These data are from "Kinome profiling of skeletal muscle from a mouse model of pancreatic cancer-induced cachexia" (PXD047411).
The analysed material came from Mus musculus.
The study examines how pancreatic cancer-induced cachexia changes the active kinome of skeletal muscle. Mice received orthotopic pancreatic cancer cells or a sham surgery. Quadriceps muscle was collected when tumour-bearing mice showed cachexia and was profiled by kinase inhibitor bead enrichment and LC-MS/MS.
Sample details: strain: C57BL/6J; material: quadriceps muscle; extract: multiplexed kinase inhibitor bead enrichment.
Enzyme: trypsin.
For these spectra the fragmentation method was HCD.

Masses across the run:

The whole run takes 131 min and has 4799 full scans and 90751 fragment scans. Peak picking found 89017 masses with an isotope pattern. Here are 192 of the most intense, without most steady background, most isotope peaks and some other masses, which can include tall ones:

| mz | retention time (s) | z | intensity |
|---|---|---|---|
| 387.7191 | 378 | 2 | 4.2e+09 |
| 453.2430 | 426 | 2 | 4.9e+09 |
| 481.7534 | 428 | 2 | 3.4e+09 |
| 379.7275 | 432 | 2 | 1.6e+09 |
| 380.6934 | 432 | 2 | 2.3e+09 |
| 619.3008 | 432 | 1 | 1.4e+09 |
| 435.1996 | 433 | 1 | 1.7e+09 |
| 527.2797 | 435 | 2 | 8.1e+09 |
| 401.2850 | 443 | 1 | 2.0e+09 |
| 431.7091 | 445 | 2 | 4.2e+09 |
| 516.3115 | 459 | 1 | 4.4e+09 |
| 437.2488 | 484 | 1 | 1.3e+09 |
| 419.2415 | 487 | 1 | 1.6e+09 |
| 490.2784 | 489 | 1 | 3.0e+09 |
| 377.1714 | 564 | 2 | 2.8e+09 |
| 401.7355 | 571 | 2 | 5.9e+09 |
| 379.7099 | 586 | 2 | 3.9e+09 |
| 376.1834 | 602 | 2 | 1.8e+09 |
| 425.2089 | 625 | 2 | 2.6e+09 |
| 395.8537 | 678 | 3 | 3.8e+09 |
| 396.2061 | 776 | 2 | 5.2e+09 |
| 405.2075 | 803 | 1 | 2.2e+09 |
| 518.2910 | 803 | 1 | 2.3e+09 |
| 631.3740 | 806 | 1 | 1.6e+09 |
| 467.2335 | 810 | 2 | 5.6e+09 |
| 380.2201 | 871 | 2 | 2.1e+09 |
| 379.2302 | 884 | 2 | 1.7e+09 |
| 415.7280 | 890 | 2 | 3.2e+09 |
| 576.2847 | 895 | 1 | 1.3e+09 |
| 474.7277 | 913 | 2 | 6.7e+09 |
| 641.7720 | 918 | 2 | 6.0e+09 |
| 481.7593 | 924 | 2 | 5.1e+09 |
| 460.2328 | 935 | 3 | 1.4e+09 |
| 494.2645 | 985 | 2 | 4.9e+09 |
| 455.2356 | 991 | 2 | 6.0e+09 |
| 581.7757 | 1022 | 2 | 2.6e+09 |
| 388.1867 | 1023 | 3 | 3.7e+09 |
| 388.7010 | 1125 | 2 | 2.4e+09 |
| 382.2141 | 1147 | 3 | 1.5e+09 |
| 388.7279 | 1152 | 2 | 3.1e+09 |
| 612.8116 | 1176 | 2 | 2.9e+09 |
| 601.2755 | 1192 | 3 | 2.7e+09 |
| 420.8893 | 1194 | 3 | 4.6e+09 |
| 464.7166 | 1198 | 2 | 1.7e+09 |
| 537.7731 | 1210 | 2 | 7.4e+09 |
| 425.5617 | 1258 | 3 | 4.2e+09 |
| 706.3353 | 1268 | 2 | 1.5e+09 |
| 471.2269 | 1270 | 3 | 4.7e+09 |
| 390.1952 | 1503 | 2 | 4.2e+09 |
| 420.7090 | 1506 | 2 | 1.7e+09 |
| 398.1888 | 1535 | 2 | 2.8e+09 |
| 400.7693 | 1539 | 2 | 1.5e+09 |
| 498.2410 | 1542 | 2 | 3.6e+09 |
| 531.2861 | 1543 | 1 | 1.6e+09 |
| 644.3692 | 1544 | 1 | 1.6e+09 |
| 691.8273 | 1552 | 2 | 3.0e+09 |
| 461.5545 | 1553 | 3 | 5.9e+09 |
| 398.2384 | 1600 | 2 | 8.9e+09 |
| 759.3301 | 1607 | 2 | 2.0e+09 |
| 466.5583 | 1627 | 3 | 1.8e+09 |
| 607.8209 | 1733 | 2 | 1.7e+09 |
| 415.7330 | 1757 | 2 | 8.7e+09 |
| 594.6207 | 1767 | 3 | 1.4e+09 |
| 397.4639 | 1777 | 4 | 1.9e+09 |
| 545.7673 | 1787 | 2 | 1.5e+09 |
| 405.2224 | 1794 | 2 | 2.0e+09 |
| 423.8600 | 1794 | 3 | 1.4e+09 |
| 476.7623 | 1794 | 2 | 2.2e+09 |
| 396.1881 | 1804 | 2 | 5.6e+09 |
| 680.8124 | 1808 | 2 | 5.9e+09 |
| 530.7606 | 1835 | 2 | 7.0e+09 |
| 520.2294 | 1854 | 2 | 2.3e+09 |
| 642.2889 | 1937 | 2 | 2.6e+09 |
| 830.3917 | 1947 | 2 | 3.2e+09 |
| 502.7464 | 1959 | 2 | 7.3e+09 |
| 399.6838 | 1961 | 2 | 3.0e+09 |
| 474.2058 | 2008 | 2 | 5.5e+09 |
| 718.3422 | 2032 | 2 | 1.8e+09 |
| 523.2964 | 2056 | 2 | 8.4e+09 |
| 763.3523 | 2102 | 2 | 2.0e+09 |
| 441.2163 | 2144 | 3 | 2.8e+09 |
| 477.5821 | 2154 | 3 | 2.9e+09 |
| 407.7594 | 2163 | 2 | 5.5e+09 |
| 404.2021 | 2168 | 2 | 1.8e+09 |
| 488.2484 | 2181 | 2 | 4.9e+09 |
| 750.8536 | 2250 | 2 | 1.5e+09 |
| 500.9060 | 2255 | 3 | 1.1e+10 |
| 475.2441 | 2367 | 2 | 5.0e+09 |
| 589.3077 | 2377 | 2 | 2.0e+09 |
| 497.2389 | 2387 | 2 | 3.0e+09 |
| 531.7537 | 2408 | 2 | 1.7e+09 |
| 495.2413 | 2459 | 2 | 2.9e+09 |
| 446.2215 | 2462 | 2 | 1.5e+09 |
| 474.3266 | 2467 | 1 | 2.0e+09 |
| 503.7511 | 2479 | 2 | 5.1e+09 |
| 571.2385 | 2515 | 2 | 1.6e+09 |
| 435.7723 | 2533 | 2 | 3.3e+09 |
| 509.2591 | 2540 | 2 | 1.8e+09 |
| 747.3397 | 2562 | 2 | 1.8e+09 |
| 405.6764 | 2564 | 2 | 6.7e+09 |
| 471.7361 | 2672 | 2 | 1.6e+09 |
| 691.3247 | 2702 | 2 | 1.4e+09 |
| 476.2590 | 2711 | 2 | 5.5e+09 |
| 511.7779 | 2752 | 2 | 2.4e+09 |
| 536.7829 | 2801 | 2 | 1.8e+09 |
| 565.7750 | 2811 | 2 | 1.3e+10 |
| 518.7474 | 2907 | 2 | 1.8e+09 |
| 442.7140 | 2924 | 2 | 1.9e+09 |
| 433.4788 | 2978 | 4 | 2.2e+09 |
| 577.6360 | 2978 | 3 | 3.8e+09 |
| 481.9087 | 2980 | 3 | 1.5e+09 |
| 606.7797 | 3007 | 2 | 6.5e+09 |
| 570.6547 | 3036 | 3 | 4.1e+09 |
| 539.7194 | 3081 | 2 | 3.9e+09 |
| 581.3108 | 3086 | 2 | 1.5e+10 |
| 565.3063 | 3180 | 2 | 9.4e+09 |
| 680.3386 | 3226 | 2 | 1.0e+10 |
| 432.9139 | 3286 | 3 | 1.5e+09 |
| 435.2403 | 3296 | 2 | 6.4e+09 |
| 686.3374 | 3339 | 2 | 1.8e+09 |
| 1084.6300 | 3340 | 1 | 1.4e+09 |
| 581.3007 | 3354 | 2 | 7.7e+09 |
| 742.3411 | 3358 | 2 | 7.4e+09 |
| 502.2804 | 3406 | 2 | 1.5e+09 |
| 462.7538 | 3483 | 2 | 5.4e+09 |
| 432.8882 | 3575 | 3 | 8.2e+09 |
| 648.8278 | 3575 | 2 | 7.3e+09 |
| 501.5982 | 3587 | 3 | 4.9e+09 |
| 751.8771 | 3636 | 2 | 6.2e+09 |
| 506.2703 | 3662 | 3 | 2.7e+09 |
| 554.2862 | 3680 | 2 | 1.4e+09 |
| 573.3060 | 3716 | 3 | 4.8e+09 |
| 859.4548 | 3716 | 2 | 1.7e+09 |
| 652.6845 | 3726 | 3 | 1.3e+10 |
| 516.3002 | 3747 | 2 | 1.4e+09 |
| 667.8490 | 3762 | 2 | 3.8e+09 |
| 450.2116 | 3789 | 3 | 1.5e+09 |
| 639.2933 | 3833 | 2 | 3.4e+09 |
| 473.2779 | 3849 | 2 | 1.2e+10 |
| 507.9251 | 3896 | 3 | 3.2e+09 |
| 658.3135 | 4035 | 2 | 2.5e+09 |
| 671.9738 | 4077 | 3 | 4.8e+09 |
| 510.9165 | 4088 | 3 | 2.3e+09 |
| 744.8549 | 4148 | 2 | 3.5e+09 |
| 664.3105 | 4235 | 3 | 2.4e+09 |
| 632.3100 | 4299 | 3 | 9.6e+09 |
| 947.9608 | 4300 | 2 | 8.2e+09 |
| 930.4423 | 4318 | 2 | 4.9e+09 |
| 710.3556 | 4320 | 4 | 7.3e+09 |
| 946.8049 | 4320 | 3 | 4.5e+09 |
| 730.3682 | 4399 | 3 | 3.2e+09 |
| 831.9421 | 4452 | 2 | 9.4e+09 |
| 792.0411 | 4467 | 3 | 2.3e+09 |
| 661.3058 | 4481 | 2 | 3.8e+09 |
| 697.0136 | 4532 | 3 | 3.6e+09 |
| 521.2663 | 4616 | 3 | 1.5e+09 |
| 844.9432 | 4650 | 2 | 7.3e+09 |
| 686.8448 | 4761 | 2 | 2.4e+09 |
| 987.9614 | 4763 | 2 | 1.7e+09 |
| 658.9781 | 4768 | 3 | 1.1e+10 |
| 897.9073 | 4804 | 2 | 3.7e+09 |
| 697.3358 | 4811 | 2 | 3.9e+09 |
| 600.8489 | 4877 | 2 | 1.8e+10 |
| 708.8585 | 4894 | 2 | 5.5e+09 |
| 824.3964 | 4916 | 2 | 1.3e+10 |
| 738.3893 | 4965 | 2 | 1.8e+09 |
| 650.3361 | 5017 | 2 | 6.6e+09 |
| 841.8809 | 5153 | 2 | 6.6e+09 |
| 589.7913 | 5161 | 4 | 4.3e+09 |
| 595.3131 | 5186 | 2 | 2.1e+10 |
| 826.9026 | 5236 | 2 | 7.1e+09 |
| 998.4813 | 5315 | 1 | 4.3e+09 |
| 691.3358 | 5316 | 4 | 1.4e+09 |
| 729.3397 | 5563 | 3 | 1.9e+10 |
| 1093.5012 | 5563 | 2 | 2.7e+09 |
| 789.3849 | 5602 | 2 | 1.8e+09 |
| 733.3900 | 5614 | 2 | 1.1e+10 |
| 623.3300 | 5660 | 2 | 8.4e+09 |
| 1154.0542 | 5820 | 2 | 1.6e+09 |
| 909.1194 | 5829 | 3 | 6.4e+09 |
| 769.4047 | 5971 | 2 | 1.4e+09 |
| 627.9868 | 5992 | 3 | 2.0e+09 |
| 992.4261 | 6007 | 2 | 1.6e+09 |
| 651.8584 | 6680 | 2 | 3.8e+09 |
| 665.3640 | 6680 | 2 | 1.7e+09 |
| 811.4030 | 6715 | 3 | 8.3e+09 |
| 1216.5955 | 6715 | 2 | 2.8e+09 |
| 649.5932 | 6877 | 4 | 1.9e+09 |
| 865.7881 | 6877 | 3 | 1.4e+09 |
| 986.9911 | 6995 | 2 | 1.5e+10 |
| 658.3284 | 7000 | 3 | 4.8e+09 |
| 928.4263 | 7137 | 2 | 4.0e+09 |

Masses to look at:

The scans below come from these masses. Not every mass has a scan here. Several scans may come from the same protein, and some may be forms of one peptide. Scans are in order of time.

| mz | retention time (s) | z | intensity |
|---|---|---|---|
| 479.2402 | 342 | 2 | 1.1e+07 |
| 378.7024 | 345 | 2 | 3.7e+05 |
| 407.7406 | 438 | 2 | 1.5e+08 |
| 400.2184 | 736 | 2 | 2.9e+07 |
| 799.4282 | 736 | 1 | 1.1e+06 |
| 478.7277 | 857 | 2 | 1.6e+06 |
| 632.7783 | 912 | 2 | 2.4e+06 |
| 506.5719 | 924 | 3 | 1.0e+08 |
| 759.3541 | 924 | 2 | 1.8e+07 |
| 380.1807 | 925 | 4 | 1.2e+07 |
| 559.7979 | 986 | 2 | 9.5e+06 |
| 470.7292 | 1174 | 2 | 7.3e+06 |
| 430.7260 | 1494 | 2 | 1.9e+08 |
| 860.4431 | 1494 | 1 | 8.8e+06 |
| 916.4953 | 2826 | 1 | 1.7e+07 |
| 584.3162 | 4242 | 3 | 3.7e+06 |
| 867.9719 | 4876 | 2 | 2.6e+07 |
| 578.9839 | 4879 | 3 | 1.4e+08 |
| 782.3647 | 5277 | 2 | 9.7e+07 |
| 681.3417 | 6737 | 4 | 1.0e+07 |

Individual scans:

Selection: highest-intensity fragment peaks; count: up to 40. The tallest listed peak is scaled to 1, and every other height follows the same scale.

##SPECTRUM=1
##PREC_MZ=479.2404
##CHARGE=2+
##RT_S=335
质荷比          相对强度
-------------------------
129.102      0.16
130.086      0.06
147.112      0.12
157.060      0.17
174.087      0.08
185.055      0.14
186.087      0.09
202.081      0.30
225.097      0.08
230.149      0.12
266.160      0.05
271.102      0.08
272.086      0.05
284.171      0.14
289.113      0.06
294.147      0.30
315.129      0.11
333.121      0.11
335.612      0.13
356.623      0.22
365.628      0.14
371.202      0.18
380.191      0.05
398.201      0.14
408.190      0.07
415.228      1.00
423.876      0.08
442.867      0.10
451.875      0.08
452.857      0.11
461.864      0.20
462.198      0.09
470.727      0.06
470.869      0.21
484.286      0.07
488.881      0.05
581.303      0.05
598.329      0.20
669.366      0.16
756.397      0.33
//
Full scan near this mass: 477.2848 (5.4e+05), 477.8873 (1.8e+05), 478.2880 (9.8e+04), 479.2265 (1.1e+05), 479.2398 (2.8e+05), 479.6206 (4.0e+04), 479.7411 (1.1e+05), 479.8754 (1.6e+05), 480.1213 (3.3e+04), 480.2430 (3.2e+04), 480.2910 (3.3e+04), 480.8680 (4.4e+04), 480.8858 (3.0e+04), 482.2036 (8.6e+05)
Possible sequences:
* SNSANISHK	confident, 99%
Protein: Nebulin (Neb, A0A571BF58)
Annotated peaks: 129.102: y1-H2O, 130.086: y1-NH3, 147.112: y1, 174.087: a2, 185.055: b2-NH3, 202.081: b2, 266.160: y2-H2O, 271.102: b3-H2O, 272.086: b3-NH3, 284.171: y2, 289.113: b3, 371.202: y3, 470.727: precursor-NH3++, 484.286: y4, 581.303: y5-NH3, 598.329: y5, 669.366: y6, 756.397: y7

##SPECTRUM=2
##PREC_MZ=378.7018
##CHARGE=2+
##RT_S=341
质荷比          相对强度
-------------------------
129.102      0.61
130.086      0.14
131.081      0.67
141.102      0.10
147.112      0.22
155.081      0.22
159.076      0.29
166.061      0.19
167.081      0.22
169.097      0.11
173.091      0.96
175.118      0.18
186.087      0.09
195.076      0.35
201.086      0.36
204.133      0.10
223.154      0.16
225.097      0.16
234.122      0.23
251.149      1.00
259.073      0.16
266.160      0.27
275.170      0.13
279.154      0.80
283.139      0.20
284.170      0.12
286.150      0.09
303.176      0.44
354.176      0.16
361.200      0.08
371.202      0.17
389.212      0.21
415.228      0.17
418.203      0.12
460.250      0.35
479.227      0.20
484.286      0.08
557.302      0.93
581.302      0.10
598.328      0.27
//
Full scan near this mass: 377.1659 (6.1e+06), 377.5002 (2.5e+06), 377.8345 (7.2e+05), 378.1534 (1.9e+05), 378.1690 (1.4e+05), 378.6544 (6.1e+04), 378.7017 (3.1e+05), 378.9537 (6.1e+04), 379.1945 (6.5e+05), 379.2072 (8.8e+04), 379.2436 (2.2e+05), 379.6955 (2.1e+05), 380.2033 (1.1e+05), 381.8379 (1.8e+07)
Against scan 1, this peptide measures about 201.08 Da lighter. Shared peaks include scan 1's y1, y2, y3, y4 and y5.
Possible sequences:
* SANISHK	confident, 99%
Protein: Nebulin (Neb, A0A571BF58)
Annotated peaks: 129.102: y1-H2O, 130.086: y1-NH3, 131.081: a2, 147.112: y1, 159.076: b2, 266.160: y2-H2O, 284.170: y2, 354.176: y3-NH3, 371.202: y3, 484.286: y4, 581.302: y5-NH3, 598.328: y5

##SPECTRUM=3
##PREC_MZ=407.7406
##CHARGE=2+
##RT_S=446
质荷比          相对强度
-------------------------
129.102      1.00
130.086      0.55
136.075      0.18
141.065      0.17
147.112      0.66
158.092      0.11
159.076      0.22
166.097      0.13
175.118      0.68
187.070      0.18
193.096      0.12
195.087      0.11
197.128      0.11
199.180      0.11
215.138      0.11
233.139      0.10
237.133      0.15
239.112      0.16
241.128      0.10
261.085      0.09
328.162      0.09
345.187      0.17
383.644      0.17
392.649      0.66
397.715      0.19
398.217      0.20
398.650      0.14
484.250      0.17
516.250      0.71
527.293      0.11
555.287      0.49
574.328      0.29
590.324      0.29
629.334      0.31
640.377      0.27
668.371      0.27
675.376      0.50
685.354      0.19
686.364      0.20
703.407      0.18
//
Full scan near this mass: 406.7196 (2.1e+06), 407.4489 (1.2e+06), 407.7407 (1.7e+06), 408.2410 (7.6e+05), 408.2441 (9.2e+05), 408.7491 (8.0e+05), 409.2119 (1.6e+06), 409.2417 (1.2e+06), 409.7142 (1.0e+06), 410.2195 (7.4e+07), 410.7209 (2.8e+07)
Possible sequences:
* TRPEALK	probable, 95%
Protein: Nebulin (Neb, A0A571BF58)
Annotated peaks: 129.102: y1-H2O, 130.086: y1-NH3, 147.112: y1, 241.128: b2-NH3, 484.250: b4, 527.293: a5, 555.287: b5, 640.377: a6, 668.371: b6

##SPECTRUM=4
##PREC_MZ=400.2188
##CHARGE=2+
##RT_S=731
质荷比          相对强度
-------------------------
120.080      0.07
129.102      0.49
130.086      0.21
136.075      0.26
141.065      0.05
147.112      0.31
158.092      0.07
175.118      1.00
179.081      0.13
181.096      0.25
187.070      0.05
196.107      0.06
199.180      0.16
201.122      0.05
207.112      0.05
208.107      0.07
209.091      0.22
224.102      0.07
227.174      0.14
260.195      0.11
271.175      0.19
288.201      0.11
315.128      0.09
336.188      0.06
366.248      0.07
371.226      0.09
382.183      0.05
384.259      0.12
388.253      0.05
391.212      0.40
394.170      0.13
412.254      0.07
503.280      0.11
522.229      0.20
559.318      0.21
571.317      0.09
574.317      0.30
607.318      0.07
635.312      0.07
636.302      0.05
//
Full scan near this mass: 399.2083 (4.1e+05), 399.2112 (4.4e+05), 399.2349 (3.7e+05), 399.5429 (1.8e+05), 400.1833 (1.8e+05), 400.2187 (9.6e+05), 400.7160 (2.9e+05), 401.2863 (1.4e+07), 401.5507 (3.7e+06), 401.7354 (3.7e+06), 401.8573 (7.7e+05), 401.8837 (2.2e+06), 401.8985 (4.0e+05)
Possible sequences:
* QPADQLK	confident, 99%
Protein: Nebulin (Neb, A0A571BF58)
Annotated peaks: 129.102: y1-H2O, 130.086: y1-NH3, 147.112: y1, 208.107: b2-H2O, 209.091: b2-NH3, 260.195: y2, 315.128: int ADQ, 336.188: y6++, 371.226: y3-NH3, 388.253: y3, 391.212: precursor-H2O++, 394.170: b4-H2O, 503.280: y4, 522.229: b5-H2O, 574.317: y5, 635.312: b6-H2O, 636.302: b6-NH3

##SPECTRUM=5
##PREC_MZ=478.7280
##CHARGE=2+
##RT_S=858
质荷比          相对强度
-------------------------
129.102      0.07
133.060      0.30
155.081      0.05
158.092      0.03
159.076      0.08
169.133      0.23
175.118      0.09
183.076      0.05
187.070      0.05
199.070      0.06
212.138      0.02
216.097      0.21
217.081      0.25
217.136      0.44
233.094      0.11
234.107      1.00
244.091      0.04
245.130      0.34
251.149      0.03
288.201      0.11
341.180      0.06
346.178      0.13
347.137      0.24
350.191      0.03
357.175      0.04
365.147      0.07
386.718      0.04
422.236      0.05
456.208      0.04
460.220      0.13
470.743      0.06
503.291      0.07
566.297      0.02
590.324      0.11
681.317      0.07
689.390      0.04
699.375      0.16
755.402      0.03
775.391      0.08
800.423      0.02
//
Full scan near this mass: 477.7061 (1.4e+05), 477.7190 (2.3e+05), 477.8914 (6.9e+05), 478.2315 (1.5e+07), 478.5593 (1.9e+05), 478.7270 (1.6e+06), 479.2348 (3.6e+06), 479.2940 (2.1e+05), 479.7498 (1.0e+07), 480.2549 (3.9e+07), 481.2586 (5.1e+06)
Possible sequences:
* M(+15.99)KDYDLR	probable, 90%
Protein: Nebulin (Neb, A0A571BF58)
Annotated peaks: 158.092: y1-NH3, 175.118: y1, 212.138: b2-CH4SO, 288.201: y2, 566.297: y4, 681.317: y5

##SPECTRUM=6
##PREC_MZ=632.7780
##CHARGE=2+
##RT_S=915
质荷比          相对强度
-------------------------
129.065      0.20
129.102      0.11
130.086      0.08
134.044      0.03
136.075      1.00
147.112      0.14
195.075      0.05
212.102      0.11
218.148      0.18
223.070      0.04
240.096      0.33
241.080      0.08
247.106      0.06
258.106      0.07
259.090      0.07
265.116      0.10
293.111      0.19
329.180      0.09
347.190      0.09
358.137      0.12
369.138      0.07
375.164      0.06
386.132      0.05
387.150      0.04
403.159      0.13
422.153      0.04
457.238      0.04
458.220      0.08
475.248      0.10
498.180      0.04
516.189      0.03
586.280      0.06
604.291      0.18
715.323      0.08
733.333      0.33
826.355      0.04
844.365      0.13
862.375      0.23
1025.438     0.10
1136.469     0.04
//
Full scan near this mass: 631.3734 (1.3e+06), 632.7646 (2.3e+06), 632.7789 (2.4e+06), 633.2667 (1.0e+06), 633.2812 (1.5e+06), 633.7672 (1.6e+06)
Possible sequences:
* GHHIGAQSVEDD	possible, 50%
* EAGEMLQAC(+57.02)QK	unlikely, 15%
* another sequence or form	unlikely, 35%
More than one sequence is compatible with the scan.
Protein: Nebulin (Neb, A0A571BF58), if the peptide is right
Annotated peaks for the first candidate: 134.044: y1

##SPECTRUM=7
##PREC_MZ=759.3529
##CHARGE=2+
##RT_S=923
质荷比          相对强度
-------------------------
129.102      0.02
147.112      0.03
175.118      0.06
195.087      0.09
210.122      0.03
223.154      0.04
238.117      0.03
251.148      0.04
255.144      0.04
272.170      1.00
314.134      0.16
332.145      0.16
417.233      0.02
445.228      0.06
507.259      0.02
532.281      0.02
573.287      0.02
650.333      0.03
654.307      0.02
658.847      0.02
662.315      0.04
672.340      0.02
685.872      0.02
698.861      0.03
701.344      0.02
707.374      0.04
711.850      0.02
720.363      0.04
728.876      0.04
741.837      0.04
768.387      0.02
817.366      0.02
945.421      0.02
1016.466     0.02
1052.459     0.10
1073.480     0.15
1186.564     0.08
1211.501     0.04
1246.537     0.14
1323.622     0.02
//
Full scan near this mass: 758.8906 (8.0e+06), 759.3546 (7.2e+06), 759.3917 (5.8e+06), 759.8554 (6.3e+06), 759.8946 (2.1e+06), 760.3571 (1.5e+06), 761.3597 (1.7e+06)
Possible sequences:
* GHHIGAQSVEDDPR	confident, 99%
Protein: Nebulin (Neb, A0A571BF58)
Annotated peaks: 175.118: y1, 195.087: b2, 223.154: int HI-CO, 251.148: int HI, 255.144: y2-NH3, 272.170: y2, 314.134: b3-H2O, 332.145: b3, 417.233: a4, 445.228: b4, 573.287: b6, 662.315: y12++, 701.344: b7, 817.366: y7, 945.421: y8, 1016.466: y9, 1073.480: y10, 1186.564: y11, 1246.537: b12, 1323.622: y12

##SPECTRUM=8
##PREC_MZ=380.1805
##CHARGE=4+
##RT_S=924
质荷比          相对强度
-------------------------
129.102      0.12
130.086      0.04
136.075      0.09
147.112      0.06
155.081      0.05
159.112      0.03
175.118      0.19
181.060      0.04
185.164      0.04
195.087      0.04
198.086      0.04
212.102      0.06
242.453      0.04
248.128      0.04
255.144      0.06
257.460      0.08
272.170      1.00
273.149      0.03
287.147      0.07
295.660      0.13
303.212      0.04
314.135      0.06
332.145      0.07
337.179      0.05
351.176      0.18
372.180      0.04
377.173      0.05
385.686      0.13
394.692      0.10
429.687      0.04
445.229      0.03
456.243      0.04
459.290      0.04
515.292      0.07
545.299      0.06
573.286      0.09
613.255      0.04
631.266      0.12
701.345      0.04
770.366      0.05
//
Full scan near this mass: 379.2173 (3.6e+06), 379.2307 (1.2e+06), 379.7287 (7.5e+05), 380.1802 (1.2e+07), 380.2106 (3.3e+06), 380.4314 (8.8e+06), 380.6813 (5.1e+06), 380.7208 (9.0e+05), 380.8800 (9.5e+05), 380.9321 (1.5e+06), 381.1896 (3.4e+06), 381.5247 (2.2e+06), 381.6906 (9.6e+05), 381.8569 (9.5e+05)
Same neutral mass as scan 7, in a different charge state and at about the same time. Shared peaks include scan 7's b2, b3, b4, b6, b7, y1 and y2.
Possible sequences:
* GHHIGAQSVEDDPR	confident, 99%
Protein: Nebulin (Neb, A0A571BF58)
Annotated peaks: 175.118: y1, 195.087: b2, 255.144: y2-NH3, 272.170: y2, 287.147: b6++, 314.135: b3-H2O, 332.145: b3, 351.176: b7++, 385.686: b8-H2O++, 394.692: b8++, 445.229: b4, 573.286: b6, 613.255: y5-H2O, 631.266: y5, 701.345: b7, 770.366: b8-H2O

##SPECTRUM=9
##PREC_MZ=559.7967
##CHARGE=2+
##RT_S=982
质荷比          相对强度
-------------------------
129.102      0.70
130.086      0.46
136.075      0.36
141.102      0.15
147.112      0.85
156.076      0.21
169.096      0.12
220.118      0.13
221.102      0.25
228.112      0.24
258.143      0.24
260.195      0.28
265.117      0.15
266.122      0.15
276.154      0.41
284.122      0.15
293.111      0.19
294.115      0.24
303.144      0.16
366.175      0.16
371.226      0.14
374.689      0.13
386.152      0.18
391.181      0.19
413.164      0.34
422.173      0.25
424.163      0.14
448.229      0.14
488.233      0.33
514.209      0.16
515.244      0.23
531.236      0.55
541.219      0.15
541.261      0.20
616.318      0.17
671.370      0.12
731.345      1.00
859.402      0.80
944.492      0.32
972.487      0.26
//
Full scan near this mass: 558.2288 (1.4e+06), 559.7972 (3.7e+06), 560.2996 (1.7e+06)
Possible sequences:
* YRQPADQLK	confident, 99%
Protein: Nebulin (Neb, A0A571BF58)
Annotated peaks: 129.102: y1-H2O, 130.086: y1-NH3, 136.075: imm(Y), 141.102: int PA-CO, 147.112: y1, 169.096: int PA, 260.195: y2, 284.122: int PAD, 303.144: b2-NH3, 366.175: b6++, 371.226: y3-NH3, 448.229: b3, 616.318: b5, 671.370: y6, 731.345: b6, 859.402: b7, 944.492: a8, 972.487: b8

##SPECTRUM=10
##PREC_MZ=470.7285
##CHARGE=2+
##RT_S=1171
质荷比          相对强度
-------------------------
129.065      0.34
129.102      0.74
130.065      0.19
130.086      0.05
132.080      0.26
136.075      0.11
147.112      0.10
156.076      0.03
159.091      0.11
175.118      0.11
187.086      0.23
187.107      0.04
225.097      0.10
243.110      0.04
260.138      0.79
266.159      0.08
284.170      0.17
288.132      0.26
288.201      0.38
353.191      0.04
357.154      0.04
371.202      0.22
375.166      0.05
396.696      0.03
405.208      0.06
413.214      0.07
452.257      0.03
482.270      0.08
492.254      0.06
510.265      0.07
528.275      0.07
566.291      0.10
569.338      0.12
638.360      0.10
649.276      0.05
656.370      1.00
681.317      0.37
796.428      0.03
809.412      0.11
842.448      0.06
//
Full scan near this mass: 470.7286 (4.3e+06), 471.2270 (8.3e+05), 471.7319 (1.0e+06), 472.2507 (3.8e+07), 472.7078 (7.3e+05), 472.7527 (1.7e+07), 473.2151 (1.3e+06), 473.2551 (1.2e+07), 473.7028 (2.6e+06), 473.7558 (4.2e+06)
Against scan 5, the neutral mass is about 16.00 Da lighter. Shared peaks include scan 5's y1, y2, y4 and y5.
Possible sequences:
* MKDYDLR	confident, 99%
Protein: Nebulin (Neb, A0A571BF58)
Annotated peaks: 136.075: imm(Y), 175.118: y1, 260.138: b2, 288.201: y2, 357.154: b3-H2O, 375.166: b3, 396.696: y6-NH3++, 405.208: y6++, 566.291: y4, 681.317: y5, 809.412: y6

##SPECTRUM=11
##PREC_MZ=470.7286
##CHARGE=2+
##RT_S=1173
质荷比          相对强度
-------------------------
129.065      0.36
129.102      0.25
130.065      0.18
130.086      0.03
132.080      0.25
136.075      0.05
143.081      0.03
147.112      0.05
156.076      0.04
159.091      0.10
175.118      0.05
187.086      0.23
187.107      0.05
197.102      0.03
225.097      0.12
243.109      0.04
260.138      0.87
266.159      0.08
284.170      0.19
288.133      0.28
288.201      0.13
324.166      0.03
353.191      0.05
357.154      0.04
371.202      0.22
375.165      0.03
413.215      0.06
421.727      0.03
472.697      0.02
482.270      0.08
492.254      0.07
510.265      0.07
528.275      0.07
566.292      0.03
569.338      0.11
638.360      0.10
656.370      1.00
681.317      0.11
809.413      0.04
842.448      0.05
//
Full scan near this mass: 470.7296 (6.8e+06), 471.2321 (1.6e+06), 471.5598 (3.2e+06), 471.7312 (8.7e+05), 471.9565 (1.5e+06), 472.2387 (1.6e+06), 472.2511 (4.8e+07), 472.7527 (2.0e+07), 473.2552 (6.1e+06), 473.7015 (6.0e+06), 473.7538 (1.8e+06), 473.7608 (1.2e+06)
Same precursor as scan 10 and at about the same time. Shared peaks include scan 10's b3, y1, y2, y4, y5 and y6.
Possible sequences:
* MKDYDLR	confident, 98%
Protein: Nebulin (Neb, A0A571BF58)
Annotated peaks: 136.075: imm(Y), 175.118: y1, 288.201: y2, 357.154: b3-H2O, 375.165: b3, 566.292: y4, 681.317: y5, 809.413: y6

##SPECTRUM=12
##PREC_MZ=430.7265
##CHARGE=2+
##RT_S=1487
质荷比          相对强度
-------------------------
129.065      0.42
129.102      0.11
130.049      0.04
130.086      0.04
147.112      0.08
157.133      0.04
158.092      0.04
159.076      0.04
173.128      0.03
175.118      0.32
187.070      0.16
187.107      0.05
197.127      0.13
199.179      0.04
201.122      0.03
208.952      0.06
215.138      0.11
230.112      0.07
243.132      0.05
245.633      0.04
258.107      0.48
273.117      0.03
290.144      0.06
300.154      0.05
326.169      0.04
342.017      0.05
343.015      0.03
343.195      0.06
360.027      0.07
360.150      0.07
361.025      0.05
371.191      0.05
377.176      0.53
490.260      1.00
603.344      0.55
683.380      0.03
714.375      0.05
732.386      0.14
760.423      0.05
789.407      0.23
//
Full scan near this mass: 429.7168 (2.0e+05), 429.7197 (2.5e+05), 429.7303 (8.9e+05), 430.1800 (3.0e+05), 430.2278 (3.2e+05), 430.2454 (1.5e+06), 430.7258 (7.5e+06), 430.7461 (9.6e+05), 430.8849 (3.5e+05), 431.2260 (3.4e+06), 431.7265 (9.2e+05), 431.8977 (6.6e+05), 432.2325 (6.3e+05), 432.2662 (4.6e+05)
Possible sequences:
* AGEILSDR	confident, 99%
Protein: Nebulin (Neb, A0A571BF58)
Annotated peaks: 129.065: b2, 158.092: y1-NH3, 159.076: int GE-CO, 173.128: int LS-CO, 175.118: y1, 187.070: int GE, 201.122: int LS, 215.138: int EI-CO, 230.112: a3, 243.132: int EI, 245.633: y4++, 258.107: b3, 273.117: y2-NH3, 290.144: y2, 300.154: int GEI, 343.195: a4, 360.150: y3-NH3, 371.191: b4, 377.176: y3, 490.260: y4, 603.344: y5, 714.375: y6-H2O, 732.386: y6, 789.407: y7

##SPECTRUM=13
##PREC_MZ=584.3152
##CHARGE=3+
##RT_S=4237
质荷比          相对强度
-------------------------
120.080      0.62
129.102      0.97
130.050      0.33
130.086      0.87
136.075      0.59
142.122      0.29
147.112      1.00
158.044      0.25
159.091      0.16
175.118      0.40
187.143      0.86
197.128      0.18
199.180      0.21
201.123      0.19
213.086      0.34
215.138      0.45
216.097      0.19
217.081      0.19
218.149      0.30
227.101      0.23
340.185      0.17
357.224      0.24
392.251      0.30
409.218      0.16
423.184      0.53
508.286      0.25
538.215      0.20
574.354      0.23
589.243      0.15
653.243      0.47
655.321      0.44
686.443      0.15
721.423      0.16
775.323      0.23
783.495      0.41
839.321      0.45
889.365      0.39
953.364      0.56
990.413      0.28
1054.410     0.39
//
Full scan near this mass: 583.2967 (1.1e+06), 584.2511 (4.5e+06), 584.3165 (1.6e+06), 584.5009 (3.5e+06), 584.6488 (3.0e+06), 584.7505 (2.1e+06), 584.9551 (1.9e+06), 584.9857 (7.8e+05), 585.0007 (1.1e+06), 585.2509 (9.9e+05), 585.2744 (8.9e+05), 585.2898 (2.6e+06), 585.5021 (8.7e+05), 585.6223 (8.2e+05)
Possible sequences:
* ASIHVM(+15.99)PDTPEILLAK	probable, 90%
Protein: Nebulin (Neb, A0A571BF58)
Annotated peaks: 129.102: y1-H2O, 130.086: y1-NH3, 147.112: y1, 201.123: y2-NH3, 218.149: y2, 340.185: int PEI, 392.251: y7++, 409.218: b4, 508.286: b5, 655.321: b6, 686.443: y6, 783.495: y7

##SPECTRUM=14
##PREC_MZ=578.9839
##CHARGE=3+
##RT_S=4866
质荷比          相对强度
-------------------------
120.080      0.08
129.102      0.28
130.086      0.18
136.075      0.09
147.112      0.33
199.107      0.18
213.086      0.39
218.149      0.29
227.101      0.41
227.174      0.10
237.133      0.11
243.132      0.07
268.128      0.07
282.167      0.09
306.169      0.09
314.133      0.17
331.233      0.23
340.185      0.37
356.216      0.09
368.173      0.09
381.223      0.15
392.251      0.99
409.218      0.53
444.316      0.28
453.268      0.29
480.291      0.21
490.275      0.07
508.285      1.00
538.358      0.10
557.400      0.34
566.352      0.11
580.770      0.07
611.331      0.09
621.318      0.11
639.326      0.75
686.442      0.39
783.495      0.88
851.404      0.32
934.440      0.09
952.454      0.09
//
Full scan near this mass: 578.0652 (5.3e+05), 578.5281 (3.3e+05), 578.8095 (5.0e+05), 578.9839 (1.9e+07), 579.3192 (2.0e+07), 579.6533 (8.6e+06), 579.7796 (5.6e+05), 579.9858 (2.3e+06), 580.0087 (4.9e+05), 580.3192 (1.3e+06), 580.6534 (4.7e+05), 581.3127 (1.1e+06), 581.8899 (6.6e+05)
Compared with scan 13, this peptide measures about 15.99 Da lighter. Recurring here: scan 13's b4, b5, y1, y2, y6, y7 and y7++. Moved by the same mass: scan 13's b6 to 639.326.
Possible sequences:
* ASIHVMPDTPEILLAK	confident, 99%
Protein: Nebulin (Neb, A0A571BF58)
Annotated peaks: 129.102: y1-H2O, 130.086: y1-NH3, 147.112: y1, 199.107: int TP, 213.086: int PD, 218.149: y2, 227.101: int PE, 227.174: int IL, 237.133: int HV, 243.132: int EI, 314.133: int PDT, 331.233: y3, 340.185: int PEI, 356.216: int EIL, 368.173: int HVM, 381.223: a4, 392.251: y7++, 409.218: b4, 444.316: y4, 453.268: int PEIL, 480.291: a5, 490.275: b5-H2O, 508.285: b5, 557.400: y5, 566.352: int PEILL, 580.770: b11-H2O++, 611.331: a6, 621.318: b6-H2O, 639.326: b6, 686.442: y6, 783.495: y7, 851.404: b8, 934.440: b9-H2O, 952.454: b9

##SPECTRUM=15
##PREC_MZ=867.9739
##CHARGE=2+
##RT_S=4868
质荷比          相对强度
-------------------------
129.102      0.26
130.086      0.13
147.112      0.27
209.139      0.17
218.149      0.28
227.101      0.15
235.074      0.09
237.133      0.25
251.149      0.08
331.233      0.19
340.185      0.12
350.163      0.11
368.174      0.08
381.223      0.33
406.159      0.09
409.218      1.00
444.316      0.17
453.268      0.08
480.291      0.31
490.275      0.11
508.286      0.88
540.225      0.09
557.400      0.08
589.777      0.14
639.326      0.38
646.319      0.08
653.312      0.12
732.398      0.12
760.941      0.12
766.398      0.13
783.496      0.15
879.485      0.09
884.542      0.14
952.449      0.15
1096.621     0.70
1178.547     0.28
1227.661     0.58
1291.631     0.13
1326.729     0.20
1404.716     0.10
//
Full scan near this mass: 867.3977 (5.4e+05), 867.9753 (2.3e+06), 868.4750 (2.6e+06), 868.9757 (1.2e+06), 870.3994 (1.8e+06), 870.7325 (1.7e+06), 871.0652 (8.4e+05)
The same neutral mass as scan 14, in a different charge state and at about the same time. Recurring here: that scan's b6, b9, y1, y2, y3, y4, y5 and y7.
Possible sequences:
* ASIHVMPDTPEILLAK	confident, 99%
Protein: Nebulin (Neb, A0A571BF58)
Annotated peaks: 129.102: y1-H2O, 130.086: y1-NH3, 147.112: y1, 209.139: int HV-CO, 218.149: y2, 227.101: int PE, 237.133: int HV, 251.149: int IH, 331.233: y3, 340.185: int PEI, 368.174: int HVM, 381.223: a4, 409.218: b4, 444.316: y4, 453.268: int PEIL, 480.291: a5, 490.275: b5-H2O, 508.286: b5, 540.225: int PDTPE, 557.400: y5, 589.777: b11++, 639.326: b6, 646.319: b12++, 653.312: int PDTPEI, 732.398: y13++, 783.496: y7, 884.542: y8, 952.449: b9, 1096.621: y10, 1178.547: b11, 1227.661: y11, 1291.631: b12, 1326.729: y12, 1404.716: b13

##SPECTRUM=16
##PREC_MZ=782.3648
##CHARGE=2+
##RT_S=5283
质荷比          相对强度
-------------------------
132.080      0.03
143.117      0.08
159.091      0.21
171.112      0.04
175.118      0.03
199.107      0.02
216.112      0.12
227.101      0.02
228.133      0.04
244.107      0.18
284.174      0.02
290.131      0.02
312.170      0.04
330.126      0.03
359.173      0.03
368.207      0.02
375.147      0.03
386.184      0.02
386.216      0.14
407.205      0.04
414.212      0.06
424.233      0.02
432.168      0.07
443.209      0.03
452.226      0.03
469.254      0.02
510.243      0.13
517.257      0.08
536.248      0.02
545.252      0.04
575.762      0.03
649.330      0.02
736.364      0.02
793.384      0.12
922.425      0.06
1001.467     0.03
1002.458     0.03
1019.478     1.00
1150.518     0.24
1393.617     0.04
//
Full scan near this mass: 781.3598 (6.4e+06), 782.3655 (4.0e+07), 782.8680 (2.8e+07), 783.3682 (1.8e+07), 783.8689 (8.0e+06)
Possible sequences:
* GIGWMPEGSIEMTR	confident, 99%
Protein: Nebulin (Neb, A0A571BF58)
Annotated peaks: 143.117: a2, 159.091: imm(W), 171.112: b2, 175.118: y1, 199.107: int PE-CO, 216.112: int GW-CO, 227.101: int PE, 228.133: b3, 244.107: int GW, 375.147: int GWM, 386.216: a4, 407.205: y3, 414.212: b4, 510.243: y9++, 517.257: a5, 536.248: y4, 545.252: b5, 575.762: y10++, 649.330: y5, 736.364: y6, 793.384: y7, 922.425: y8, 1001.467: y9-H2O, 1002.458: y9-NH3, 1019.478: y9, 1150.518: y10, 1393.617: y12

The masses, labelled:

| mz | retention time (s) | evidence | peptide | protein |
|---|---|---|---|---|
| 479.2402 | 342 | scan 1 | SNSANISHK | Neb |
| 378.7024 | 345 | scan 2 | SANISHK | Neb |
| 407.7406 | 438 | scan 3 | TRPEALK | Neb |
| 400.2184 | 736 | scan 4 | QPADQLK | Neb |
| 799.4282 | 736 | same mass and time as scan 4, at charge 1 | QPADQLK | Neb |
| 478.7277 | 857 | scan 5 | M(+15.99)KDYDLR | Neb |
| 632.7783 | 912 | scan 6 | GHHIGAQSVEDD (uncertain) | Neb, if the peptide is right |
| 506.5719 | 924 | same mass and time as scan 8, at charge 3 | GHHIGAQSVEDDPR | Neb |
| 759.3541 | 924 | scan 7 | GHHIGAQSVEDDPR | Neb |
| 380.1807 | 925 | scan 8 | GHHIGAQSVEDDPR | Neb |
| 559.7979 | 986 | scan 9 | YRQPADQLK | Neb |
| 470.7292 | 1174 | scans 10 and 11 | MKDYDLR | Neb |
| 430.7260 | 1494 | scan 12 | AGEILSDR | Neb |
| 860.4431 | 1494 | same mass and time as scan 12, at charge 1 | AGEILSDR | Neb |
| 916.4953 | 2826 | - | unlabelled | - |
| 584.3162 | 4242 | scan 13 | ASIHVM(+15.99)PDTPEILLAK | Neb |
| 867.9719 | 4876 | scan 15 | ASIHVMPDTPEILLAK | Neb |
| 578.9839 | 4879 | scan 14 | ASIHVMPDTPEILLAK | Neb |
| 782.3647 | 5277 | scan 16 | GIGWMPEGSIEMTR | Neb |
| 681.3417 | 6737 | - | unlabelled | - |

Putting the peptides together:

- Scans 1, 2, 3, 4, 5, 7, 8, 9, 10, 11, 12, 13, 14, 15 and 16: 10 peptides of Nebulin (Neb, A0A571BF58). These scans cover residues 3891-3898, 3900-3908, 3942-3966, 3977-3983, 4013-4026, 4117-4130 and 4145-4151 of its 7523 residues. Scan 6 may belong here too.